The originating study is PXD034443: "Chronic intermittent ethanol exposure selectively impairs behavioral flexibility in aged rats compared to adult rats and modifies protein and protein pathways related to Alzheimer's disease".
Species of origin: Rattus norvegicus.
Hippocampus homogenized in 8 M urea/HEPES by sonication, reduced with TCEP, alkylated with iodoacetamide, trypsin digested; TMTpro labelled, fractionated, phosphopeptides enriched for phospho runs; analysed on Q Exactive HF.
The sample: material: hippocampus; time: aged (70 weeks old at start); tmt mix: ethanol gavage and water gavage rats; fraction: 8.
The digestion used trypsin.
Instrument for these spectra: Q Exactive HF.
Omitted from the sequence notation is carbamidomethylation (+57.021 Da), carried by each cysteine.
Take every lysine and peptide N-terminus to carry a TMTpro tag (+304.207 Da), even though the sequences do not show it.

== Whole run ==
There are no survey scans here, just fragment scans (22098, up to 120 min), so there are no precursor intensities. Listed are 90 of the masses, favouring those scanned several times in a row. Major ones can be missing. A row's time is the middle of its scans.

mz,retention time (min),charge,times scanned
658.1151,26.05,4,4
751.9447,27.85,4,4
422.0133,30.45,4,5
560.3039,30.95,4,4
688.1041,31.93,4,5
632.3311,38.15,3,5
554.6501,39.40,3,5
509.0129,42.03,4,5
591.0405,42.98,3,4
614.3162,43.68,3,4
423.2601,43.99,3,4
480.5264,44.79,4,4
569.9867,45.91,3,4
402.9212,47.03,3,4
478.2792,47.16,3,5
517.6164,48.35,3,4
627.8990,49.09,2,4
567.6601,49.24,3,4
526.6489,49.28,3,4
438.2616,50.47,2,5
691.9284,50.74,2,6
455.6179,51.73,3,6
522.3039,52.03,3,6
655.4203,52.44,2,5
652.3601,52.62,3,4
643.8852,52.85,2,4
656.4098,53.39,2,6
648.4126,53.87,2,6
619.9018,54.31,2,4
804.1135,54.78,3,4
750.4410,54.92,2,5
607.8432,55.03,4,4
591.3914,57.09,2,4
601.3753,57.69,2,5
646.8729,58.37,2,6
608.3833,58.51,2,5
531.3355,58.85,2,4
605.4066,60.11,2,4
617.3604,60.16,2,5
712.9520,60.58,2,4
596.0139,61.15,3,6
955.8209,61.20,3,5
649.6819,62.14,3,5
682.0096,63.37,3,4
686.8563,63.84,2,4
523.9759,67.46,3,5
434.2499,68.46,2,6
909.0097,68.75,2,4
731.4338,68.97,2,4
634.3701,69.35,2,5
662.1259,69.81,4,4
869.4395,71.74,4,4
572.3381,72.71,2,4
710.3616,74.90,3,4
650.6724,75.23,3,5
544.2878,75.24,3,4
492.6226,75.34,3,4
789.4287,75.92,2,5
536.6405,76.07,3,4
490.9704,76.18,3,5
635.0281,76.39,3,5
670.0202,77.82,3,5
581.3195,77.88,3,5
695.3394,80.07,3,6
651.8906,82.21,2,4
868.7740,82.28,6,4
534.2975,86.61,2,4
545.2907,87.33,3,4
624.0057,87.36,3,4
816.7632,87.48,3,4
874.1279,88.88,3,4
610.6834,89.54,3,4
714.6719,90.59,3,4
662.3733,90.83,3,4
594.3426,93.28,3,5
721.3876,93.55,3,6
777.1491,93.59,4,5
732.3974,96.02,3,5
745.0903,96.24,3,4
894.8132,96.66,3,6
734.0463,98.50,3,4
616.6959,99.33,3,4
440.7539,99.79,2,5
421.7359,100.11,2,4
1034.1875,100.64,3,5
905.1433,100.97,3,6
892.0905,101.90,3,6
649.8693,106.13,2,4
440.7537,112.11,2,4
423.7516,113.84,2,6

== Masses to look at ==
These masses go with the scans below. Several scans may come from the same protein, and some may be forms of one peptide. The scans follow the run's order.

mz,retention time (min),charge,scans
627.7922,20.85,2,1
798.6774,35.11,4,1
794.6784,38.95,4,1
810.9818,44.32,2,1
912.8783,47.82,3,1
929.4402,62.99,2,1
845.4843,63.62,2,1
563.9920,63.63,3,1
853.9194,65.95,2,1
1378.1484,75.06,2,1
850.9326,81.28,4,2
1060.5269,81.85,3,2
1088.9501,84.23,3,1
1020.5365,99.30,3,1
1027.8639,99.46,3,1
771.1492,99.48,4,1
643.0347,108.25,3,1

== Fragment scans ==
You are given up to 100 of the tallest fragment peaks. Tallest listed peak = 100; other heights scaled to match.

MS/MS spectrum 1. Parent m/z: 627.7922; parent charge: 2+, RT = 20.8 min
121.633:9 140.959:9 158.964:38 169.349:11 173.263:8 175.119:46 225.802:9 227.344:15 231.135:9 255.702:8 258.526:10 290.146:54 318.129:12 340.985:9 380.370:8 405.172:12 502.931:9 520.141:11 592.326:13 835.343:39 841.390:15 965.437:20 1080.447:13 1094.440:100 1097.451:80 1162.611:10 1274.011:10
Peak labels:
- 290.146: y(2)
- 175.119: y(1)
- 835.343: y(7)
- 965.437: b(6)
- 592.326: b(3)
- 405.172: y(3)
Possible peptides:
- DTAEEDDR | highly likely

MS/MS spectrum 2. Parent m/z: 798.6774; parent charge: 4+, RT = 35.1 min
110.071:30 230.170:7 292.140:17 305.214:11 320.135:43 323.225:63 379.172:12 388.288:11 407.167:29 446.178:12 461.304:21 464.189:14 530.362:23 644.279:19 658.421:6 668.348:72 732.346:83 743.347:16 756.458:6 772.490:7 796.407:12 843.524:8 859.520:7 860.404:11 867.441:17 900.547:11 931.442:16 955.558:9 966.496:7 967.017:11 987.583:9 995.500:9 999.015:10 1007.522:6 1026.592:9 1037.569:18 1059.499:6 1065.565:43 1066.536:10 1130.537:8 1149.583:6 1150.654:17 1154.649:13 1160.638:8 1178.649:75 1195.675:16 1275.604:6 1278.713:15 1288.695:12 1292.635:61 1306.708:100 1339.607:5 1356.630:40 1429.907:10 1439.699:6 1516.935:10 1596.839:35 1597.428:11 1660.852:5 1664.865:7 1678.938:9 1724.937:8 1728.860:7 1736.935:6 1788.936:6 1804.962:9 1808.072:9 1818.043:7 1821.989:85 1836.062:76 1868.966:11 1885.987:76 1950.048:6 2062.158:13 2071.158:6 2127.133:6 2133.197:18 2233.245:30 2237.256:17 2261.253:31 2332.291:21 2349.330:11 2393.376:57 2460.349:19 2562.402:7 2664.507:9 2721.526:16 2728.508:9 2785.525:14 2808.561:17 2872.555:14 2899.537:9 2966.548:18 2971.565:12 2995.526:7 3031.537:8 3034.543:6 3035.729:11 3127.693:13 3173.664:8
Peak labels:
- 1306.708: b(10)
- 1821.989: y(14)-CH4SO
- 732.346: y(6)
- 1836.062: b(12)
- 1885.987: y(14)
- 1178.649: b(9)
- 668.348: y(6)-CH4SO
- 1292.635: y(12)-CH4SO
- 1065.565: b(8)
- 1356.630: y(12)
- 2261.253: b(16)
- 110.071: Imm-H
- 2233.245: a(16)
- 2332.291: b(17)
- 2460.349: b(18)
- 2133.197: b(15)
- 1037.569: a(8)
- 867.441: y(8)-CH4SO
- 1150.654: a(9)
- 931.442: y(8)
- 1278.713: a(10)
- 2062.158: b(14)
- 796.407: y(7)-CH4SO
- 379.172: internal HSGP
- 1288.695: b(10)-H2O
- 305.214: intact tag
- 860.404: y(7)
- 1868.966: y(14)-NH3
- 1066.536: y(10)-CH4SO
- 999.015: y(15)-NH3 2+
- 1808.072: a(12)
- 955.558: internal PKPEAQ
- 995.500: y(9)-CH4SO
- 1130.537: y(10)
- 1160.638: b(9)-H2O
- 1724.937: y(13)-CH4SO
- 1818.043: b(12)-H2O
- 966.496: b(7)
- 1788.936: y(13)
- 1059.499: y(9)
- 2127.133: y(16)
- 756.458: internal PKPE
- 658.421: internal QPK
- 1007.522: y(15) 2+
- 1950.048: y(15)-CH4SO
- 1339.607: y(12)-NH3
Possible peptides:
- Q[Ammonia-loss]AHSGPTVLQPKPEAQAQPQM[Oxidation]QGR | less likely

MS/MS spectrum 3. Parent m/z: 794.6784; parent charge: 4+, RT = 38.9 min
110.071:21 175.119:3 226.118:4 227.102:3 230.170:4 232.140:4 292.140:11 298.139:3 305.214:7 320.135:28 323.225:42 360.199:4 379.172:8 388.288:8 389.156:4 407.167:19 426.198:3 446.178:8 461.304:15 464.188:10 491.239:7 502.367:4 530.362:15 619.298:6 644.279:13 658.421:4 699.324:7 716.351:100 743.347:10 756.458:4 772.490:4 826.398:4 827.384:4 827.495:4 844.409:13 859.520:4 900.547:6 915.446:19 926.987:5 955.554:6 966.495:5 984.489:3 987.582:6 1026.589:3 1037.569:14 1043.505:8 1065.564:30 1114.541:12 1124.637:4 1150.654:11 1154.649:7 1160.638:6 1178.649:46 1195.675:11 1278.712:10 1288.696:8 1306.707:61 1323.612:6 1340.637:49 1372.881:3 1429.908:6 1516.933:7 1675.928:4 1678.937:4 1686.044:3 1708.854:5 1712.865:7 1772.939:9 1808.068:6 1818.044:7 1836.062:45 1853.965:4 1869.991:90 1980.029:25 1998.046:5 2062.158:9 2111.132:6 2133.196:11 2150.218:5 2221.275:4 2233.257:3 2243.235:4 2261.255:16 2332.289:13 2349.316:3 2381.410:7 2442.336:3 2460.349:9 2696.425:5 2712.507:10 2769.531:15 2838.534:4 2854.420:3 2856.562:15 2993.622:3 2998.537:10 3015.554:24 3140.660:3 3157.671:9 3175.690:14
Peak labels:
- 716.351: y(6)
- 1869.991: y(14)
- 1306.707: b(10)
- 1340.637: y(12)
- 1178.649: b(9)
- 1836.062: b(12)
- 1065.564: b(8)
- 1980.029: y(15)-H2O
- 110.071: Imm-H
- 915.446: y(8)
- 2261.255: b(16)
- 530.362: internal PK
- 1037.569: a(8)
- 3175.690: precursor
- 844.409: y(7)
- 2332.289: b(17)
- 1114.541: y(10)
- 1150.654: a(9)
- 2133.196: b(15)
- 1278.712: a(10)
- 2062.158: b(14)
- 1772.939: y(13)
- 2460.349: b(18)
- 379.172: internal HSGP
- 1043.505: y(9)
- 1288.696: b(10)-H2O
- 305.214: intact tag
- 491.239: y(4)
- 1818.044: b(12)-H2O
- 699.324: y(6)-NH3
- 1323.612: y(12)-NH3
- 1808.068: a(12)
- 2111.132: y(16)
- 1160.638: b(9)-H2O
- 955.554: internal PKPEAQ
- 619.298: y(5)
- 1998.046: y(15)
- 966.495: b(7)
- 926.987: y(14)-NH3 2+
- 658.421: internal QPK
- 827.384: y(7)-NH3
- 756.458: internal PKPE
- 502.367: internal PK-CO
- 226.118: internal QP
- 2243.235: b(16)-H2O
- 360.199: y(3)
- 827.495: internal PKPEA
- 232.140: y(2)
- 2233.257: a(16)
- 298.139: internal PEA
- 175.119: y(1)
- 227.102: internal PE
- 2442.336: b(18)-H2O
- 426.198: internal PEAQ
Possible peptides:
- Q[Ammonia-loss]AHSGPTVLQPKPEAQAQPQMQGR | more likely than not

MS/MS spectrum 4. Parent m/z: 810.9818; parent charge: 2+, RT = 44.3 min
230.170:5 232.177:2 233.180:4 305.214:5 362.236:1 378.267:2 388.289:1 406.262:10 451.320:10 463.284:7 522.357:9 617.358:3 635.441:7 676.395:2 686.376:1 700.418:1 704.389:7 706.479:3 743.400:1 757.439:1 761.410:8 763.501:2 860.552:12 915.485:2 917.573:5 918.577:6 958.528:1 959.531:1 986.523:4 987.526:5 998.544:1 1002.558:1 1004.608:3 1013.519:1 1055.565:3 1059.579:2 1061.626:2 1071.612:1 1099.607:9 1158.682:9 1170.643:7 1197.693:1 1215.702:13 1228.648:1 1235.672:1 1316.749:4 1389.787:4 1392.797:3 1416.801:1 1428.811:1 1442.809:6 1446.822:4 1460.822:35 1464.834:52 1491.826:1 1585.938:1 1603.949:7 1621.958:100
Peak labels:
- 1215.702: y(11)
- 860.552: y(6)
- 451.320: y(1)
- 406.262: b(1)
- 522.357: y(2)
- 1158.682: y(10)
- 1099.607: b(10)
- 761.410: b(6)
- 1170.643: b(11)
- 635.441: y(3)
- 704.389: b(5)
- 463.284: b(2)
- 305.214: intact tag
- 917.573: y(7)
- 986.523: b(9)
- 617.358: b(4)
- 1004.608: y(8)
- 706.479: y(4)
- 676.395: a(5)
- 915.485: b(8)
- 1061.626: y(9)
- 378.267: a(1)
- 763.501: y(5)
- 1197.693: y(11)-H2O
- 959.531: a(9) iso1
- 958.528: a(9)
- 743.400: b(6)-H2O
- 1071.612: a(10)
- 686.376: b(5)-H2O
Possible peptides:
- TGPGSGPGALAK | almost certain

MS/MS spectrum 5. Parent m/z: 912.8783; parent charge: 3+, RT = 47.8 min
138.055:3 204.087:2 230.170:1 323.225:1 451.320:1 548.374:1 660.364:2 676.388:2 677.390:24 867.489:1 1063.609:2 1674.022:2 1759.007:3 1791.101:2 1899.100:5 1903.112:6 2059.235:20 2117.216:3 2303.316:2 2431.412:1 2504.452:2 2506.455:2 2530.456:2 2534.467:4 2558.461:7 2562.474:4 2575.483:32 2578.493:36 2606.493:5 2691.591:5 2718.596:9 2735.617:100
Peak labels:
- 677.390: b(3)
- 1791.101: y(11)
- 1063.609: y(7)
- 1674.022: b(10)
- 660.364: b(3)-NH3
- 548.374: y(2)
- 451.320: y(1)
- 867.489: y(5)
Possible peptides:
- RTDPATPVVKPVPEAPK with a sodium ion in place of a proton (+21.982 Da); the site is not settled | about even

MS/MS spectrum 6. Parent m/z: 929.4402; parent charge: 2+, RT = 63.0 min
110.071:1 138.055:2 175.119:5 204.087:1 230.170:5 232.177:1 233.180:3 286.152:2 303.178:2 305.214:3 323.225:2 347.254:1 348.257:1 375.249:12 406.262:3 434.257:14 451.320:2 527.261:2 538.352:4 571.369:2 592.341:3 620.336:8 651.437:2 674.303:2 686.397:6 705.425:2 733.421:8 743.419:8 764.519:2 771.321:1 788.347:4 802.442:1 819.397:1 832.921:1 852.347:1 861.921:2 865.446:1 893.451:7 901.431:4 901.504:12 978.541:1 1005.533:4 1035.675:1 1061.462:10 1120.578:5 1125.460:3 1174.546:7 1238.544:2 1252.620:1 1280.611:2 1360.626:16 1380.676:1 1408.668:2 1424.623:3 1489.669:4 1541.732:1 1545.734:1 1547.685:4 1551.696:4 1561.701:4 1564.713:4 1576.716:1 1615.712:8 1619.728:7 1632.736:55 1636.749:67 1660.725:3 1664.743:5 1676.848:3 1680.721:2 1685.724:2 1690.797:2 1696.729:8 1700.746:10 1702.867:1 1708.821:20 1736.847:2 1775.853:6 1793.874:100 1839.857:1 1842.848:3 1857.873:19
Peak labels:
- 1857.873: precursor
- 1360.626: y(10)-CH4SO
- 434.257: b(1)
- 1061.462: y(8)-CH4SO
- 733.421: b(3)
- 620.336: b(2)
- 893.451: b(4)
- 1174.546: y(9)-CH4SO
- 175.119: y(1)
- 1120.578: b(6)
- 788.347: y(6)-CH4SO
- 901.431: y(7)-CH4SO
- 305.214: intact tag
- 592.341: a(2)
- 1424.623: y(10)
- 406.262: a(1)
- 1125.460: y(8)
- 303.178: y(2)
- 286.152: y(2)-NH3
- 1280.611: b(7)
- 705.425: a(3)
- 1408.668: b(8)
- 674.303: y(5)-CH4SO
- 1238.544: y(9)
- 1252.620: a(7)
- 1380.676: a(8)
- 852.347: y(6)
Possible peptides:
- EWLCLNCQM[Oxidation]QR | highly likely

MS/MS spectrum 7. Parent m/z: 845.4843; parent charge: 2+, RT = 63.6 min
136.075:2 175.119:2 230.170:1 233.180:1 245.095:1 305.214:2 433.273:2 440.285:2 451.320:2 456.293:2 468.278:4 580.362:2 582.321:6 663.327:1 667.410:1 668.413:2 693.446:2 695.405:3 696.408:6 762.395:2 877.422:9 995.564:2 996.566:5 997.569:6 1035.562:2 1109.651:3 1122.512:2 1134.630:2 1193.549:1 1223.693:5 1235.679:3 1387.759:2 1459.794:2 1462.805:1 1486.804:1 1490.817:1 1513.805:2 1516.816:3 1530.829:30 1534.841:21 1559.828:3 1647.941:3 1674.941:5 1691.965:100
Peak labels:
- 582.321: b(2)
- 468.278: b(1)
- 695.405: b(3)
- 175.119: y(1)
- 456.293: y(4)
- 995.564: y(9)
- 440.285: a(1)
- 136.075: Imm-Y
- 305.214: intact tag
- 667.410: a(3)
Possible peptides:
- YNLPNQVTPLAR | highly likely
Likely interfering peptide: NEDVDPM[Oxidation]AASAEYELEK [z=3] - y(1) 451.320, y(2) 580.362, b(3) 663.327, y(3) 693.446, b(4) 762.395, b(5) 877.422

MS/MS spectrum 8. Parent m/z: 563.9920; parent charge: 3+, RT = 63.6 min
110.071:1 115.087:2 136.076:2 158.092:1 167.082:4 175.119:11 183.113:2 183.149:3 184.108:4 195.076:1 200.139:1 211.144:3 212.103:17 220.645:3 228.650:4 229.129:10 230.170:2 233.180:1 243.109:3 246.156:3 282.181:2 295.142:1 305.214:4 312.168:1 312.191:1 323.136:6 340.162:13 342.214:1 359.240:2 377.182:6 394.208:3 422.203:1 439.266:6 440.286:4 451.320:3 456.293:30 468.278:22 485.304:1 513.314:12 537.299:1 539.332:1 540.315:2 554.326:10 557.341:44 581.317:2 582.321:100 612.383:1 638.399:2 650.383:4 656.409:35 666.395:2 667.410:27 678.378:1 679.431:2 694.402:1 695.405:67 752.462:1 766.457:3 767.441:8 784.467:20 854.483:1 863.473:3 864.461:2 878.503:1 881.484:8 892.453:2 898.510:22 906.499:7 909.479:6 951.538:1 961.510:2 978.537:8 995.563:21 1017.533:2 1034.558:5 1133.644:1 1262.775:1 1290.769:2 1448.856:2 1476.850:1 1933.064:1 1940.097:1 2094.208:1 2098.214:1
Same neutral mass as scan 7, in a different charge state and at about the same time. Recurring here: that scan's b(1), b(2), b(3), y(1), y(4) and y(9).
Peak labels:
- 582.321: b(2)
- 695.405: b(3)
- 557.341: y(5)
- 656.409: y(6)
- 456.293: y(4)
- 667.410: a(3)
- 468.278: b(1)
- 898.510: y(8)
- 995.563: y(9)
- 784.467: y(7)
- 212.103: internal PN
- 340.162: internal PNQ
- 175.119: y(1)
- 229.129: y(2)-NH3
- 554.326: a(2)
- 881.484: y(8)-NH3
- 767.441: y(7)-NH3
- 978.537: y(9)-NH3
- 906.499: b(5)
- 439.266: y(4)-NH3
- 1034.558: b(6)
- 305.214: intact tag
- 440.286: a(1)
- 228.650: y(4) 2+
- 184.108: internal PN-CO
- 183.149: internal LP-CO
- 766.457: y(7)-H2O
- 211.144: internal LP
- 243.109: internal NQ
- 246.156: y(2)
- 540.315: y(5)-NH3
- 359.240: y(3)
- 1017.533: b(6)-NH3
- 638.399: y(6)-H2O
- 136.076: Imm-Y
- 282.181: internal PLA
- 678.378: b(3)-NH3
- 539.332: y(5)-H2O
- 878.503: a(5)
- 312.191: internal TPL
- 342.214: y(3)-NH3
- 158.092: y(1)-NH3
Possible peptides:
- YNLPNQVTPLAR | almost certain

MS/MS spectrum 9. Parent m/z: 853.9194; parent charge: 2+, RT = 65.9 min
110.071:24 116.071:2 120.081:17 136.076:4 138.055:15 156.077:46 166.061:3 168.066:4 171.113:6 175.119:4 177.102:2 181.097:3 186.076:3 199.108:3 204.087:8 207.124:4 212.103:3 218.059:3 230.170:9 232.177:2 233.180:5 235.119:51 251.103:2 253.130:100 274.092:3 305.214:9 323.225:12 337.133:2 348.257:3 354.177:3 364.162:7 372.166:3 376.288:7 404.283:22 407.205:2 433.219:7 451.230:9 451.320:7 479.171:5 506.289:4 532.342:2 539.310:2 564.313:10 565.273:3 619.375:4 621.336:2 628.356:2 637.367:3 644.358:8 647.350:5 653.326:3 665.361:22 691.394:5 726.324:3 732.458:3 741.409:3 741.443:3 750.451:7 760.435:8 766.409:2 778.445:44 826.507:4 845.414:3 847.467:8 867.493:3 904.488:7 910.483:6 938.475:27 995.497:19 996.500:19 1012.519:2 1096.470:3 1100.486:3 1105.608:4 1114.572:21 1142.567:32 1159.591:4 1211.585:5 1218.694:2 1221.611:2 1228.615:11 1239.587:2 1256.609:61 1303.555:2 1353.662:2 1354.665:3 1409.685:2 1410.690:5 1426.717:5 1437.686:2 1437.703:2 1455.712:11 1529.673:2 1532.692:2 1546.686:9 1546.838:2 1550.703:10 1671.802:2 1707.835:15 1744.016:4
Peak labels:
- 253.130: y(2)
- 1256.609: b(8)
- 235.119: y(2)-H2O
- 156.077: y(1)
- 778.445: b(4)
- 1142.567: b(7)
- 938.475: b(5)
- 110.071: Imm-H
- 665.361: b(3)
- 404.283: b(1)
- 1114.572: a(7)
- 996.500: b(6) iso1
- 995.497: b(6)
- 120.081: Imm-F
- 1228.615: a(8)
- 564.313: b(2)
- 451.230: y(4)
- 305.214: intact tag
- 760.435: b(4)-H2O
- 376.288: a(1)
- 433.219: y(4)-H2O
- 750.451: a(4)
- 910.483: a(5)
- 171.113: internal PT-CO
- 479.171: internal CGFN
- 647.350: b(3)-H2O
- 1354.665: b(9) iso1
- 199.108: internal PT
- 565.273: y(5)
- 212.103: internal NP
- 181.097: internal PT-H2O
- 637.367: a(3)
- 845.414: precursor-NH3 2+
- 354.177: y(3)
- 218.059: internal CG
- 1437.686: b(10)-NH3
- 1303.555: y(11)
- 1239.587: b(8)-NH3
- 1353.662: b(9)
Possible peptides:
- VCTLCGFNPTPH | almost certain

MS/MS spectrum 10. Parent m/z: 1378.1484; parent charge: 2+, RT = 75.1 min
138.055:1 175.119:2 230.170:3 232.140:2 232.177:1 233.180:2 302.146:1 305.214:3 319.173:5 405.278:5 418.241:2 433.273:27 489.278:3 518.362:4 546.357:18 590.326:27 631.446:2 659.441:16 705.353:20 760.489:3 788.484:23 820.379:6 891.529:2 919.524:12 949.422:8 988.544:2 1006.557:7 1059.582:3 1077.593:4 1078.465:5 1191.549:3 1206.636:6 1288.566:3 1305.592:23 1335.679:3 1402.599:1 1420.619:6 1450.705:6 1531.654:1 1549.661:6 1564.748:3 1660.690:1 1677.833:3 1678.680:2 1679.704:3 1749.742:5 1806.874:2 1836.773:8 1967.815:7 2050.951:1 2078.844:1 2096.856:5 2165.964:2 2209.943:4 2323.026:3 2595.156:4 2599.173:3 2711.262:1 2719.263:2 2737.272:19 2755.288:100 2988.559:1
Peak labels:
- 2755.288: precursor
- 590.326: y(6)
- 433.273: b(1)
- 1305.592: y(12)
- 788.484: b(4)
- 705.353: y(7)
- 546.357: b(2)
- 659.441: b(3)
- 919.524: b(5)
- 1836.773: y(17)
- 949.422: y(9)
- 1006.557: b(6)
- 1967.815: y(18)
- 1450.705: b(10)
- 1549.661: y(14)
- 820.379: y(8)
- 1206.636: b(8)
- 1420.619: y(13)
- 1078.465: y(10)
- 1749.742: y(16)
- 319.173: y(3)
- 2096.856: y(19)
- 405.278: a(1)
- 2209.943: y(20)
- 518.362: a(2)
- 1077.593: b(7)
- 1335.679: b(9)
- 1191.549: y(11)
- 489.278: y(5)
- 1288.566: y(12)-NH3
- 305.214: intact tag
- 760.489: a(4)
- 1677.833: b(12)
- 1564.748: b(11)
- 2323.026: y(21)
- 1059.582: b(7)-H2O
- 175.119: y(1)
- 418.241: y(4)
- 631.446: a(3)
- 232.140: y(2)
- 988.544: b(6)-H2O
- 2165.964: b(16)
- 891.529: a(5)
- 1806.874: b(13)
- 2050.951: b(15)
- 302.146: y(3)-NH3
- 1402.599: y(13)-H2O
- 1660.690: y(15)-H2O
- 1531.654: y(14)-H2O
- 2078.844: y(19)-H2O
Possible peptides:
- QILEMSAEEDNLEEDDTAVSGR | almost certain

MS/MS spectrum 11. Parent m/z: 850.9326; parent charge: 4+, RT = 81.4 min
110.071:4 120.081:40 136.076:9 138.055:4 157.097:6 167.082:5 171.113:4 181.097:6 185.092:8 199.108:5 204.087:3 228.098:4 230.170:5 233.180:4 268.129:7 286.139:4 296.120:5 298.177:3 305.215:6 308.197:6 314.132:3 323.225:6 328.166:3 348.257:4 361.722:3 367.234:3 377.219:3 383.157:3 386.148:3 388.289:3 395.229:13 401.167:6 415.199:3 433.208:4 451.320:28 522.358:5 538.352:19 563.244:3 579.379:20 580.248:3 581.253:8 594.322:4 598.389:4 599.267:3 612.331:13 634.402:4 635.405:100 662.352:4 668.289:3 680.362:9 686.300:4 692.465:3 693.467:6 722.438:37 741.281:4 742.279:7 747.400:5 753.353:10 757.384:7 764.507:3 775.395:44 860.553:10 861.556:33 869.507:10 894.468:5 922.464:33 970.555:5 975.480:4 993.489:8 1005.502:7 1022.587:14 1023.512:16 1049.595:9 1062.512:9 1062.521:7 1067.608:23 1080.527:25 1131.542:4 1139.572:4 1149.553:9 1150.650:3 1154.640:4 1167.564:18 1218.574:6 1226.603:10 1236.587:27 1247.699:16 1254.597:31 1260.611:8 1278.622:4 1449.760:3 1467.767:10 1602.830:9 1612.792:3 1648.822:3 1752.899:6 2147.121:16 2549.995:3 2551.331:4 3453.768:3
Peak labels:
- 635.405: y(3)
- 775.395: b(4)
- 120.081: Imm-F
- 722.438: y(4)
- 922.464: b(5)
- 1254.597: b(9)
- 451.320: y(1)
- 1236.587: b(9)-H2O
- 1080.527: b(7)
- 1067.608: y(7)
- 538.352: y(2)
- 1167.564: b(8)
- 2147.121: y(18)
- 1023.512: b(6)
- 395.229: internal SPPL
- 612.331: b(3)
- 869.507: y(5)
- 1226.603: a(9)
- 1467.767: y(11)
- 136.076: Imm-Y
- 1149.553: b(8)-H2O
- 1049.595: y(7)-H2O
- 185.092: internal SP
- 1062.521: b(7)-H2O
- 268.129: internal PST-H2O
- 1005.502: b(6)-H2O
- 757.384: b(4)-H2O
- 181.097: internal TP-H2O
- 157.097: internal SP-CO
- 308.197: internal PPL
- 1752.899: y(14)
- 401.167: internal PSES
- 305.215: intact tag
- 747.400: a(4)
- 167.082: internal SP-H2O
- 199.108: internal TP
- 970.555: y(6)
- 894.468: a(5)
- 433.208: internal SPTF
- 171.113: internal TP-CO
- 1154.640: y(8)
- 594.322: b(3)-H2O
- 1139.572: a(8)
- 286.139: internal PST
- 298.177: internal PLS
- 1648.822: b(13)
- 361.722: y(4) 2+
- 1449.760: y(11)-H2O
- 599.267: internal PSTPSE
Possible peptides:
- GYSYFTGSSPPLSPSTPSESPTFSPSK | almost certain

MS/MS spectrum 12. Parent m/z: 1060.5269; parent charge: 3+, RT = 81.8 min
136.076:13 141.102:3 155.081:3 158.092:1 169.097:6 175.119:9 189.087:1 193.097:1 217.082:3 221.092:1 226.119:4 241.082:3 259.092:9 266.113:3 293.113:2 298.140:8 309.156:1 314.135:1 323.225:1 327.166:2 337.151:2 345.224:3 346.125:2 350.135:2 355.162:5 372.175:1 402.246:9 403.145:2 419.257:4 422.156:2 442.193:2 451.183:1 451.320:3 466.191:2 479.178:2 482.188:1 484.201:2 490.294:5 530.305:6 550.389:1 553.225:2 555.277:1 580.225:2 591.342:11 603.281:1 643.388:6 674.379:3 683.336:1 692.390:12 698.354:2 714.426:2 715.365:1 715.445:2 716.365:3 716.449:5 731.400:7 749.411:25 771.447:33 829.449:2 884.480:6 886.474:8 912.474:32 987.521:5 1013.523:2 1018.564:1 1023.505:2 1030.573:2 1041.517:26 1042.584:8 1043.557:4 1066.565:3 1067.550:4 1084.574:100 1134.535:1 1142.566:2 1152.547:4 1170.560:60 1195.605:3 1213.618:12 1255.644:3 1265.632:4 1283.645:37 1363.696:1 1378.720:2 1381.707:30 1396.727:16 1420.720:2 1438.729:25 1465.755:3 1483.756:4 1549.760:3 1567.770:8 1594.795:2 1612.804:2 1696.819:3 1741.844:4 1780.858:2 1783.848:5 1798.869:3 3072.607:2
Peak labels:
- 1084.574: y(11)
- 1170.560: b(8)
- 1283.645: b(9)
- 771.447: y(8)
- 912.474: b(6)
- 1381.707: y(14)
- 1041.517: b(7)
- 1438.729: y(15)
- 749.411: b(5)
- 1396.727: b(10)
- 136.076: Imm-Y
- 692.390: b(4)
- 1213.618: y(12)
- 591.342: b(3)
- 259.092: internal EE
- 402.246: y(4)
- 175.119: y(1)
- 298.140: internal PAE
- 1567.770: y(16)
- 886.474: y(9)
- 731.400: b(5)-H2O
- 643.388: y(6)
- 169.097: internal PA
- 884.480: a(6)
- 530.305: y(5)
- 1783.848: y(18)
- 490.294: b(2)
- 355.162: internal EGPA
- 987.521: y(10)
- 1741.844: b(13)
- 226.119: internal GPA
- 1152.547: b(8)-H2O
- 419.257: b(1)
- 1067.550: y(11)-NH3
- 1483.756: b(11)
- 1265.632: b(9)-H2O
- 1195.605: y(12)-H2O
- 141.102: internal PA-CO
- 155.081: internal GP
- 217.082: internal SE
- 1465.755: b(11)-H2O
- 674.379: b(4)-H2O
- 1066.565: y(11)-H2O
- 1696.819: y(17)
- 1255.644: a(9)
- 345.224: y(3)
- 241.082: internal EE-H2O
- 1798.869: b(14)
- 1549.760: y(16)-H2O
- 1023.505: b(7)-H2O
- 293.113: internal YE
- 1142.566: a(8)
- 1612.804: b(12)
- 346.125: internal SEE
- 1594.795: b(12)-H2O
- 1013.523: a(7)
- 350.135: internal GYE
- 714.426: y(7)
- 1420.720: y(15)-H2O
- 1378.720: b(10)-H2O
- 422.156: internal YEE
- 403.145: internal SEEG
- 442.193: internal PTDGA
- 479.178: internal GYEE
- 1780.858: b(14)-H2O
- 451.183: internal TGYE
- 189.087: internal SE-CO
- 193.097: internal GY-CO
- 1363.696: y(14)-H2O
- 158.092: y(1)-NH3
- 221.092: internal GY
- 372.175: internal EEL
- 555.277: internal PTDGAL
- 314.135: internal PTD
Possible peptides:
- NATTGYEELLSEEGPAEPTDGALQGGLR | almost certain

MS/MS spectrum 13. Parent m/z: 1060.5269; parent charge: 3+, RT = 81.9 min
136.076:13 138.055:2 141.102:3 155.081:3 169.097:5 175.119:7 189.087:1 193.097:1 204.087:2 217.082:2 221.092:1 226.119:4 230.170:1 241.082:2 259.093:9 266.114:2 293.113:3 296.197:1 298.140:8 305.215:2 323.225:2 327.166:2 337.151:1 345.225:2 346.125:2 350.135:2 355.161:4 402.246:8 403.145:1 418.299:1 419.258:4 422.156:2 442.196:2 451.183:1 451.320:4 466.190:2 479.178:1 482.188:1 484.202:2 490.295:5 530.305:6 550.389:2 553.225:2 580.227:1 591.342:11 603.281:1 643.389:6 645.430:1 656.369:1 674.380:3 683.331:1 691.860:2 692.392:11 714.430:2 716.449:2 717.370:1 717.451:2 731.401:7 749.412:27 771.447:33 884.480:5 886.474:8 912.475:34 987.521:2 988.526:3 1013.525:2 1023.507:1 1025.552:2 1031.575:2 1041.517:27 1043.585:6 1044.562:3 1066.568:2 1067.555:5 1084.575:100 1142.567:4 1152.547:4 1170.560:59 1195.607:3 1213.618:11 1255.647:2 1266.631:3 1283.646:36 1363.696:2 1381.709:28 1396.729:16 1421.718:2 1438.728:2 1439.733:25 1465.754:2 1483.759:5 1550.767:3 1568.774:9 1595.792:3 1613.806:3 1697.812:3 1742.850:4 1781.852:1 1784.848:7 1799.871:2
Same precursor as scan 12 and at about the same time. Shared peaks include that scan's y(7), y(8), y(9), y(10), y(11), y(12), y(14) and y(15).
Peak labels:
- 1084.575: y(11)
- 1170.560: b(8)
- 1283.646: b(9)
- 912.475: b(6)
- 771.447: y(8)
- 1381.709: y(14)
- 1041.517: b(7)
- 749.412: b(5)
- 1396.729: b(10)
- 136.076: Imm-Y
- 692.392: b(4)
- 1213.618: y(12)
- 591.342: b(3)
- 259.093: internal EE
- 402.246: y(4)
- 886.474: y(9)
- 298.140: internal PAE
- 731.401: b(5)-H2O
- 175.119: y(1)
- 530.305: y(5)
- 643.389: y(6)
- 1483.759: b(11)
- 884.480: a(6)
- 169.097: internal PA
- 1067.555: y(11)-NH3
- 490.295: b(2)
- 355.161: internal EGPA
- 419.258: b(1)
- 1142.567: a(8)
- 226.119: internal GPA
- 1152.547: b(8)-H2O
- 141.102: internal PA-CO
- 1195.607: y(12)-H2O
- 155.081: internal GP
- 293.113: internal YE
- 674.380: b(4)-H2O
- 1465.754: b(11)-H2O
- 1255.647: a(9)
- 217.082: internal SE
- 241.082: internal EE-H2O
- 442.196: internal PTDGA
- 1363.696: y(14)-H2O
- 714.430: y(7)
- 345.225: y(3)
- 346.125: internal SEE
- 1013.525: a(7)
- 350.135: internal GYE
- 1438.728: y(15)
- 987.521: y(10)
- 1066.568: y(11)-H2O
- 305.215: intact tag
- 422.156: internal YEE
- 193.097: internal GY-CO
- 1023.507: b(7)-H2O
- 451.183: internal TGYE
- 189.087: internal SE-CO
- 221.092: internal GY
- 1781.852: b(14)-NH3
- 403.145: internal SEEG
- 479.178: internal GYEE
Possible peptides:
- NATTGYEELLSEEGPAEPTDGALQGGLR | almost certain

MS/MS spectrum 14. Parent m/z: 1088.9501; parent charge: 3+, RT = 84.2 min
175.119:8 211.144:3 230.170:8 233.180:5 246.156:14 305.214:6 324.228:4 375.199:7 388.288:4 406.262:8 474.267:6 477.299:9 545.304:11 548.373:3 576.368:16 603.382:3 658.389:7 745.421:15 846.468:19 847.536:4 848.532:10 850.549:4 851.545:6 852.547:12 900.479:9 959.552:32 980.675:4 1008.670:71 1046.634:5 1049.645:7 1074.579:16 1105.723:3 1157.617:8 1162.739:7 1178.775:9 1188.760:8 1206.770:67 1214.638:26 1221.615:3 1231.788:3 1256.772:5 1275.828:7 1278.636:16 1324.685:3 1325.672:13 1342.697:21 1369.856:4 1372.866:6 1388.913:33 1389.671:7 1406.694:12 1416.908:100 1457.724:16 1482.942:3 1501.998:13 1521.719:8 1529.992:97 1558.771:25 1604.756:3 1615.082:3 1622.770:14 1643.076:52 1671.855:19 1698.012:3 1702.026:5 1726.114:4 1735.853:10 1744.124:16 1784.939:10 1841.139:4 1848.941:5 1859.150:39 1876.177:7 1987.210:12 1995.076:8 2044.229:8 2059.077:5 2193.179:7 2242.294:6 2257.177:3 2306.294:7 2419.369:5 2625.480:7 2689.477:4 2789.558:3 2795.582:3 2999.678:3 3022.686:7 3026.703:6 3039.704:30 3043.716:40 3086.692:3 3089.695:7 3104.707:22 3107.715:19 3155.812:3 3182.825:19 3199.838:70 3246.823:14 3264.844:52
Peak labels:
- 1416.908: b(8)
- 1529.992: b(9)
- 1008.670: b(4)
- 1206.770: b(6)
- 1643.076: b(10)
- 3264.844: precursor
- 1859.150: b(12)
- 1388.913: a(8)
- 959.552: y(9)
- 1214.638: y(12)-CH4SO
- 1558.771: y(15)-CH4SO
- 1342.697: y(13)-CH4SO
- 1671.855: y(16)-CH4SO
- 846.468: y(8)
- 1457.724: y(14)-CH4SO
- 576.368: b(3)
- 1744.124: b(11)
- 1074.579: y(10)
- 1278.636: y(12)
- 745.421: y(7)
- 246.156: y(2)
- 1622.770: y(15)
- 1501.998: a(9)
- 1987.210: b(13)
- 1406.694: y(13)
- 545.304: y(5)
- 1735.853: y(16)
- 1784.939: y(17)-CH4SO
- 477.299: b(2)
- 1178.775: a(6)
- 406.262: b(1)
- 1157.617: y(11)-CH4SO
- 2044.229: b(14)
- 1995.076: y(19)-CH4SO
- 1521.719: y(14)
- 175.119: y(1)
- 1188.760: b(6)-H2O
- 1389.671: y(13)-NH3
- 2306.294: b(16)
- 2193.179: y(21)-CH4SO
- 375.199: y(3)
- 2625.480: y(22)-CH4SO
- 658.389: y(6)
- 305.214: intact tag
- 474.267: y(4)
- 2242.294: b(16)-CH4SO
- 1848.941: y(17)
- 2059.077: y(19)
- 2419.369: b(17)
- 1841.139: b(12)-H2O
- 980.675: a(4)
- 1726.114: b(11)-H2O
- 2689.477: y(22)
- 324.228: internal PII
- 1105.723: b(5)
- 1221.615: y(11)
- 211.144: internal PI
- 548.373: a(3)
- 2795.582: y(24)-CH4SO
- 1615.082: a(10)
- 2257.177: y(21)
- 1604.756: y(15)-H2O
Possible peptides:
- TAVKPTPIILTDQGM[Oxidation]DLTSLAVEAR | almost certain

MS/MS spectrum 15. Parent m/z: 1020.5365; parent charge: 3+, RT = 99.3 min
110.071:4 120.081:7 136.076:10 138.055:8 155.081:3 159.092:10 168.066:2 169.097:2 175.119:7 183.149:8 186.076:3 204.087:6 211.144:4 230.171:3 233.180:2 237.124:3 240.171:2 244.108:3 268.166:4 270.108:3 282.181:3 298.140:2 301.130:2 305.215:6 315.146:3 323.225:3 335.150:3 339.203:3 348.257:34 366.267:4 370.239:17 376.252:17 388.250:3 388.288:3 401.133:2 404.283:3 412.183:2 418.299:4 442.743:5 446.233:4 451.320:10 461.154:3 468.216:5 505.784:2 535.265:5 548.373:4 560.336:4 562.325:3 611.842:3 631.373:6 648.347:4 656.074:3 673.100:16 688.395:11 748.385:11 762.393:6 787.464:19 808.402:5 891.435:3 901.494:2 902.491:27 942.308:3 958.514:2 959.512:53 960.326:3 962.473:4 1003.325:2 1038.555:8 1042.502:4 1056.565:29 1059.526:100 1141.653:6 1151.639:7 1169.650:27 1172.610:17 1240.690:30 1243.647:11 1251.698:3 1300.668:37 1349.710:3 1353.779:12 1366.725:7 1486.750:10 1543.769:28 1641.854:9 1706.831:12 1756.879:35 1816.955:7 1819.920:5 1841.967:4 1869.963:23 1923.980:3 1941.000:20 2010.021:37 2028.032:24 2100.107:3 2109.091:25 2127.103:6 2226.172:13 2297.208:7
Peak labels:
- 1059.526: y(9)
- 959.512: b(8)
- 1300.668: y(12)
- 348.257: a(1)
- 1240.690: b(11)
- 1056.565: b(9)
- 1543.769: y(14)
- 1169.650: b(10)
- 902.491: b(7)
- 787.464: b(6)
- 1172.610: y(10)
- 376.252: b(1)
- 1353.779: b(12)
- 1706.831: y(15)
- 1243.647: y(11)
- 688.395: b(5)
- 1486.750: y(13)
- 159.092: Imm-W
- 136.076: Imm-Y
- 183.149: internal PL-CO
- 1038.555: b(9)-H2O
- 1151.639: b(10)-H2O
- 175.119: y(1)
- 1816.955: b(16)
- 762.393: y(6)
- 1141.653: a(10)
- 305.215: intact tag
- 631.373: b(4)
- 535.265: y(4)
- 1819.920: y(16)
- 962.473: y(8)
- 268.166: internal GPL
- 560.336: b(3)
- 1042.502: y(9)-NH3
- 211.144: internal PL
- 648.347: y(5)
- 155.081: internal GP
- 282.181: internal PLA
- 891.435: y(7)
- 244.108: internal GW
- 315.146: internal WGA
- 339.203: internal GPLA
- 335.150: y(2)
- 270.108: internal DGP
- 412.183: internal PAEN
- 301.130: internal GWG
- 298.140: internal PAE
- 169.097: internal PA
Possible peptides:
- APSAGVDGPLALYGWGALPAENISLCR | almost certain

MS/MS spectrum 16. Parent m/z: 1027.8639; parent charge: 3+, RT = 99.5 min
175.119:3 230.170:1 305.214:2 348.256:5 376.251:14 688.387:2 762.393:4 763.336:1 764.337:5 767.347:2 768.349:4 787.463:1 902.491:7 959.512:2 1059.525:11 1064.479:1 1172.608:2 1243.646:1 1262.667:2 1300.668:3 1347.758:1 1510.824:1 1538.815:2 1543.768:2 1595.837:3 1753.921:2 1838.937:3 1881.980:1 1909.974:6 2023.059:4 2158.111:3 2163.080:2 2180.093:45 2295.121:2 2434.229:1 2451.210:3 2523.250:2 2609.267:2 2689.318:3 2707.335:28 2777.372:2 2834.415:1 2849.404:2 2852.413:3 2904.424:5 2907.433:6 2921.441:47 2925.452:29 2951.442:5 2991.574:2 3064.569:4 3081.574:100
Peak labels: none made
Possible peptides: no confident match

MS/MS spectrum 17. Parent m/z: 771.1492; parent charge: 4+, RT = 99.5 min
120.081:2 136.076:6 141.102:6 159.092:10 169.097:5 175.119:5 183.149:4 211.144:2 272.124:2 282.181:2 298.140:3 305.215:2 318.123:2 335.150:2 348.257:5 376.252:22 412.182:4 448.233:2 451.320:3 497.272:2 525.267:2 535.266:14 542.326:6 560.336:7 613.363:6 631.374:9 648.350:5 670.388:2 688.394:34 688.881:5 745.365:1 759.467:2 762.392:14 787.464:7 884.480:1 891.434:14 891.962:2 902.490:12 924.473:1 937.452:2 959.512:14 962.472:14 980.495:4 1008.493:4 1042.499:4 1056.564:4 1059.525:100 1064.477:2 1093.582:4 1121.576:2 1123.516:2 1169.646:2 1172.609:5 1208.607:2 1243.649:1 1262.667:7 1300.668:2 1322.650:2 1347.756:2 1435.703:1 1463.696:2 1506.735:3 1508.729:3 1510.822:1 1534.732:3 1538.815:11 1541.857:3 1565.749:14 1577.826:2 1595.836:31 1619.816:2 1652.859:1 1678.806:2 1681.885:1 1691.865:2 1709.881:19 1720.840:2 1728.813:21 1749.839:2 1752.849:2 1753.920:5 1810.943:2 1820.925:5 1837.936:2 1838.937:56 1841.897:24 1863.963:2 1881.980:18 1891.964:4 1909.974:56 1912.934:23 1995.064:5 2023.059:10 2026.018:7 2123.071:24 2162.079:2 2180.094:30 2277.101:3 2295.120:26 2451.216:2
Peak labels: none made
Possible peptides: unidentified

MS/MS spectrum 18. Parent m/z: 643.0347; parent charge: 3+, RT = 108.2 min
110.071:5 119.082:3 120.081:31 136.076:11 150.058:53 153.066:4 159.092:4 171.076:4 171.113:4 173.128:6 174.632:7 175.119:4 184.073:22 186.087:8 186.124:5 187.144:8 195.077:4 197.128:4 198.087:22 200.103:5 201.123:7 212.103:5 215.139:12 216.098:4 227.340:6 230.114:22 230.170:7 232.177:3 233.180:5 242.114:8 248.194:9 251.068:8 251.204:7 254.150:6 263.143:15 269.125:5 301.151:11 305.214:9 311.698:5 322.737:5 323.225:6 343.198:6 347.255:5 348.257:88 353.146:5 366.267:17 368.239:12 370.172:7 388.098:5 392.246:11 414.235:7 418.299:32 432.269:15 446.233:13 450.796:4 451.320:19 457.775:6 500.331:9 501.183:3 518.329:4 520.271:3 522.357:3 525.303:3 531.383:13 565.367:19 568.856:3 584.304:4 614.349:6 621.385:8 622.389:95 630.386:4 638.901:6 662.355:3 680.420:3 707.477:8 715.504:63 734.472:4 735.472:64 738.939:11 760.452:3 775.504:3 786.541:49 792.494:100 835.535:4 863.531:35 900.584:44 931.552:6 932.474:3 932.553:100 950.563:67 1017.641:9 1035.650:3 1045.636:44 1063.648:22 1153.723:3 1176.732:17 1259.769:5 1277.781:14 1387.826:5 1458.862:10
Peak labels:
- 792.494: b(5)
- 932.553: b(7)-H2O
- 622.389: b(3)
- 950.563: b(7)
- 735.472: b(4)
- 150.058: y(1)
- 1045.636: b(8)-H2O
- 863.531: b(6)
- 418.299: b(1)
- 120.081: Imm-F
- 230.114: internal TQ
- 1063.648: b(8)
- 198.087: internal GAS-H2O
- 565.367: b(2)
- 1176.732: b(9)
- 263.143: y(2)
- 1277.781: b(10)
- 215.139: internal LT
- 301.151: internal TQA
- 1458.862: b(12)-H2O
- 305.214: intact tag
- 187.144: internal LT-CO
- 707.477: a(4)
- 414.235: internal LTQA
- 201.123: internal SL
- 173.128: internal SL-CO
- 343.198: internal LTQ
- 200.103: internal QA
- 1387.826: b(11)-H2O
- 1259.769: b(10)-H2O
- 212.103: internal TQ-H2O
- 835.535: a(6)
- 171.113: internal GL
- 216.098: internal GAS
- 197.128: internal LT-H2O
- 1035.650: a(8)
Possible peptides:
- LFGLGASLLTQASTLM | almost certain

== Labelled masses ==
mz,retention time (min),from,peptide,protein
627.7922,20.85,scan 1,DTAEEDDR,Bsn
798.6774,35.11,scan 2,Q[Ammonia-loss]AHSGPTVLQPKPEAQAQPQM[Oxidation]QGR (only a guess),"Bsn, if the peptide is right"
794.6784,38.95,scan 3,Q[Ammonia-loss]AHSGPTVLQPKPEAQAQPQMQGR (uncertain),"Bsn, if the peptide is right"
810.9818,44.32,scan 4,TGPGSGPGALAK,Bsn
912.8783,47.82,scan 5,"RTDPATPVVKPVPEAPK, carrying a sodium ion in place of a proton (+21.982 Da) at an undetermined site (only a guess)","Bsn, if the peptide is right"
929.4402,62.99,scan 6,EWLCLNCQM[Oxidation]QR,Bsn (or a close relative)
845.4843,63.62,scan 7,YNLPNQVTPLAR,Bsn
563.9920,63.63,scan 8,YNLPNQVTPLAR,Bsn
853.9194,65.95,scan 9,VCTLCGFNPTPH,Bsn
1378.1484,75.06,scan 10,QILEMSAEEDNLEEDDTAVSGR,Bsn
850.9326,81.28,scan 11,GYSYFTGSSPPLSPSTPSESPTFSPSK,Bsn
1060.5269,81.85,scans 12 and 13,NATTGYEELLSEEGPAEPTDGALQGGLR,Bsn
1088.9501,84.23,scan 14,TAVKPTPIILTDQGM[Oxidation]DLTSLAVEAR,Bsn
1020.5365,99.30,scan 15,APSAGVDGPLALYGWGALPAENISLCR,Bsn
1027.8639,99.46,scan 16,no label,-
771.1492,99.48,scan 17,no label,-
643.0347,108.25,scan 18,LFGLGASLLTQASTLM,Bsn

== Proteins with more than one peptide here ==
- Scans 1, 4, 6, 7, 8, 9, 10, 11, 12, 13, 14, 15 and 18: 11 peptides of Protein bassoon (Bsn, O88778). These scans cover residues 211-221, 347-362, 417-428, 489-500, 842-863, 896-923, 1462-1488, 1609-1635, 1661-1685, 1795-1806 and 3424-3431 of its 3938 residues. 1 of the peptides could also come from a close relative. Scans 2, 3 and 5 may belong here too.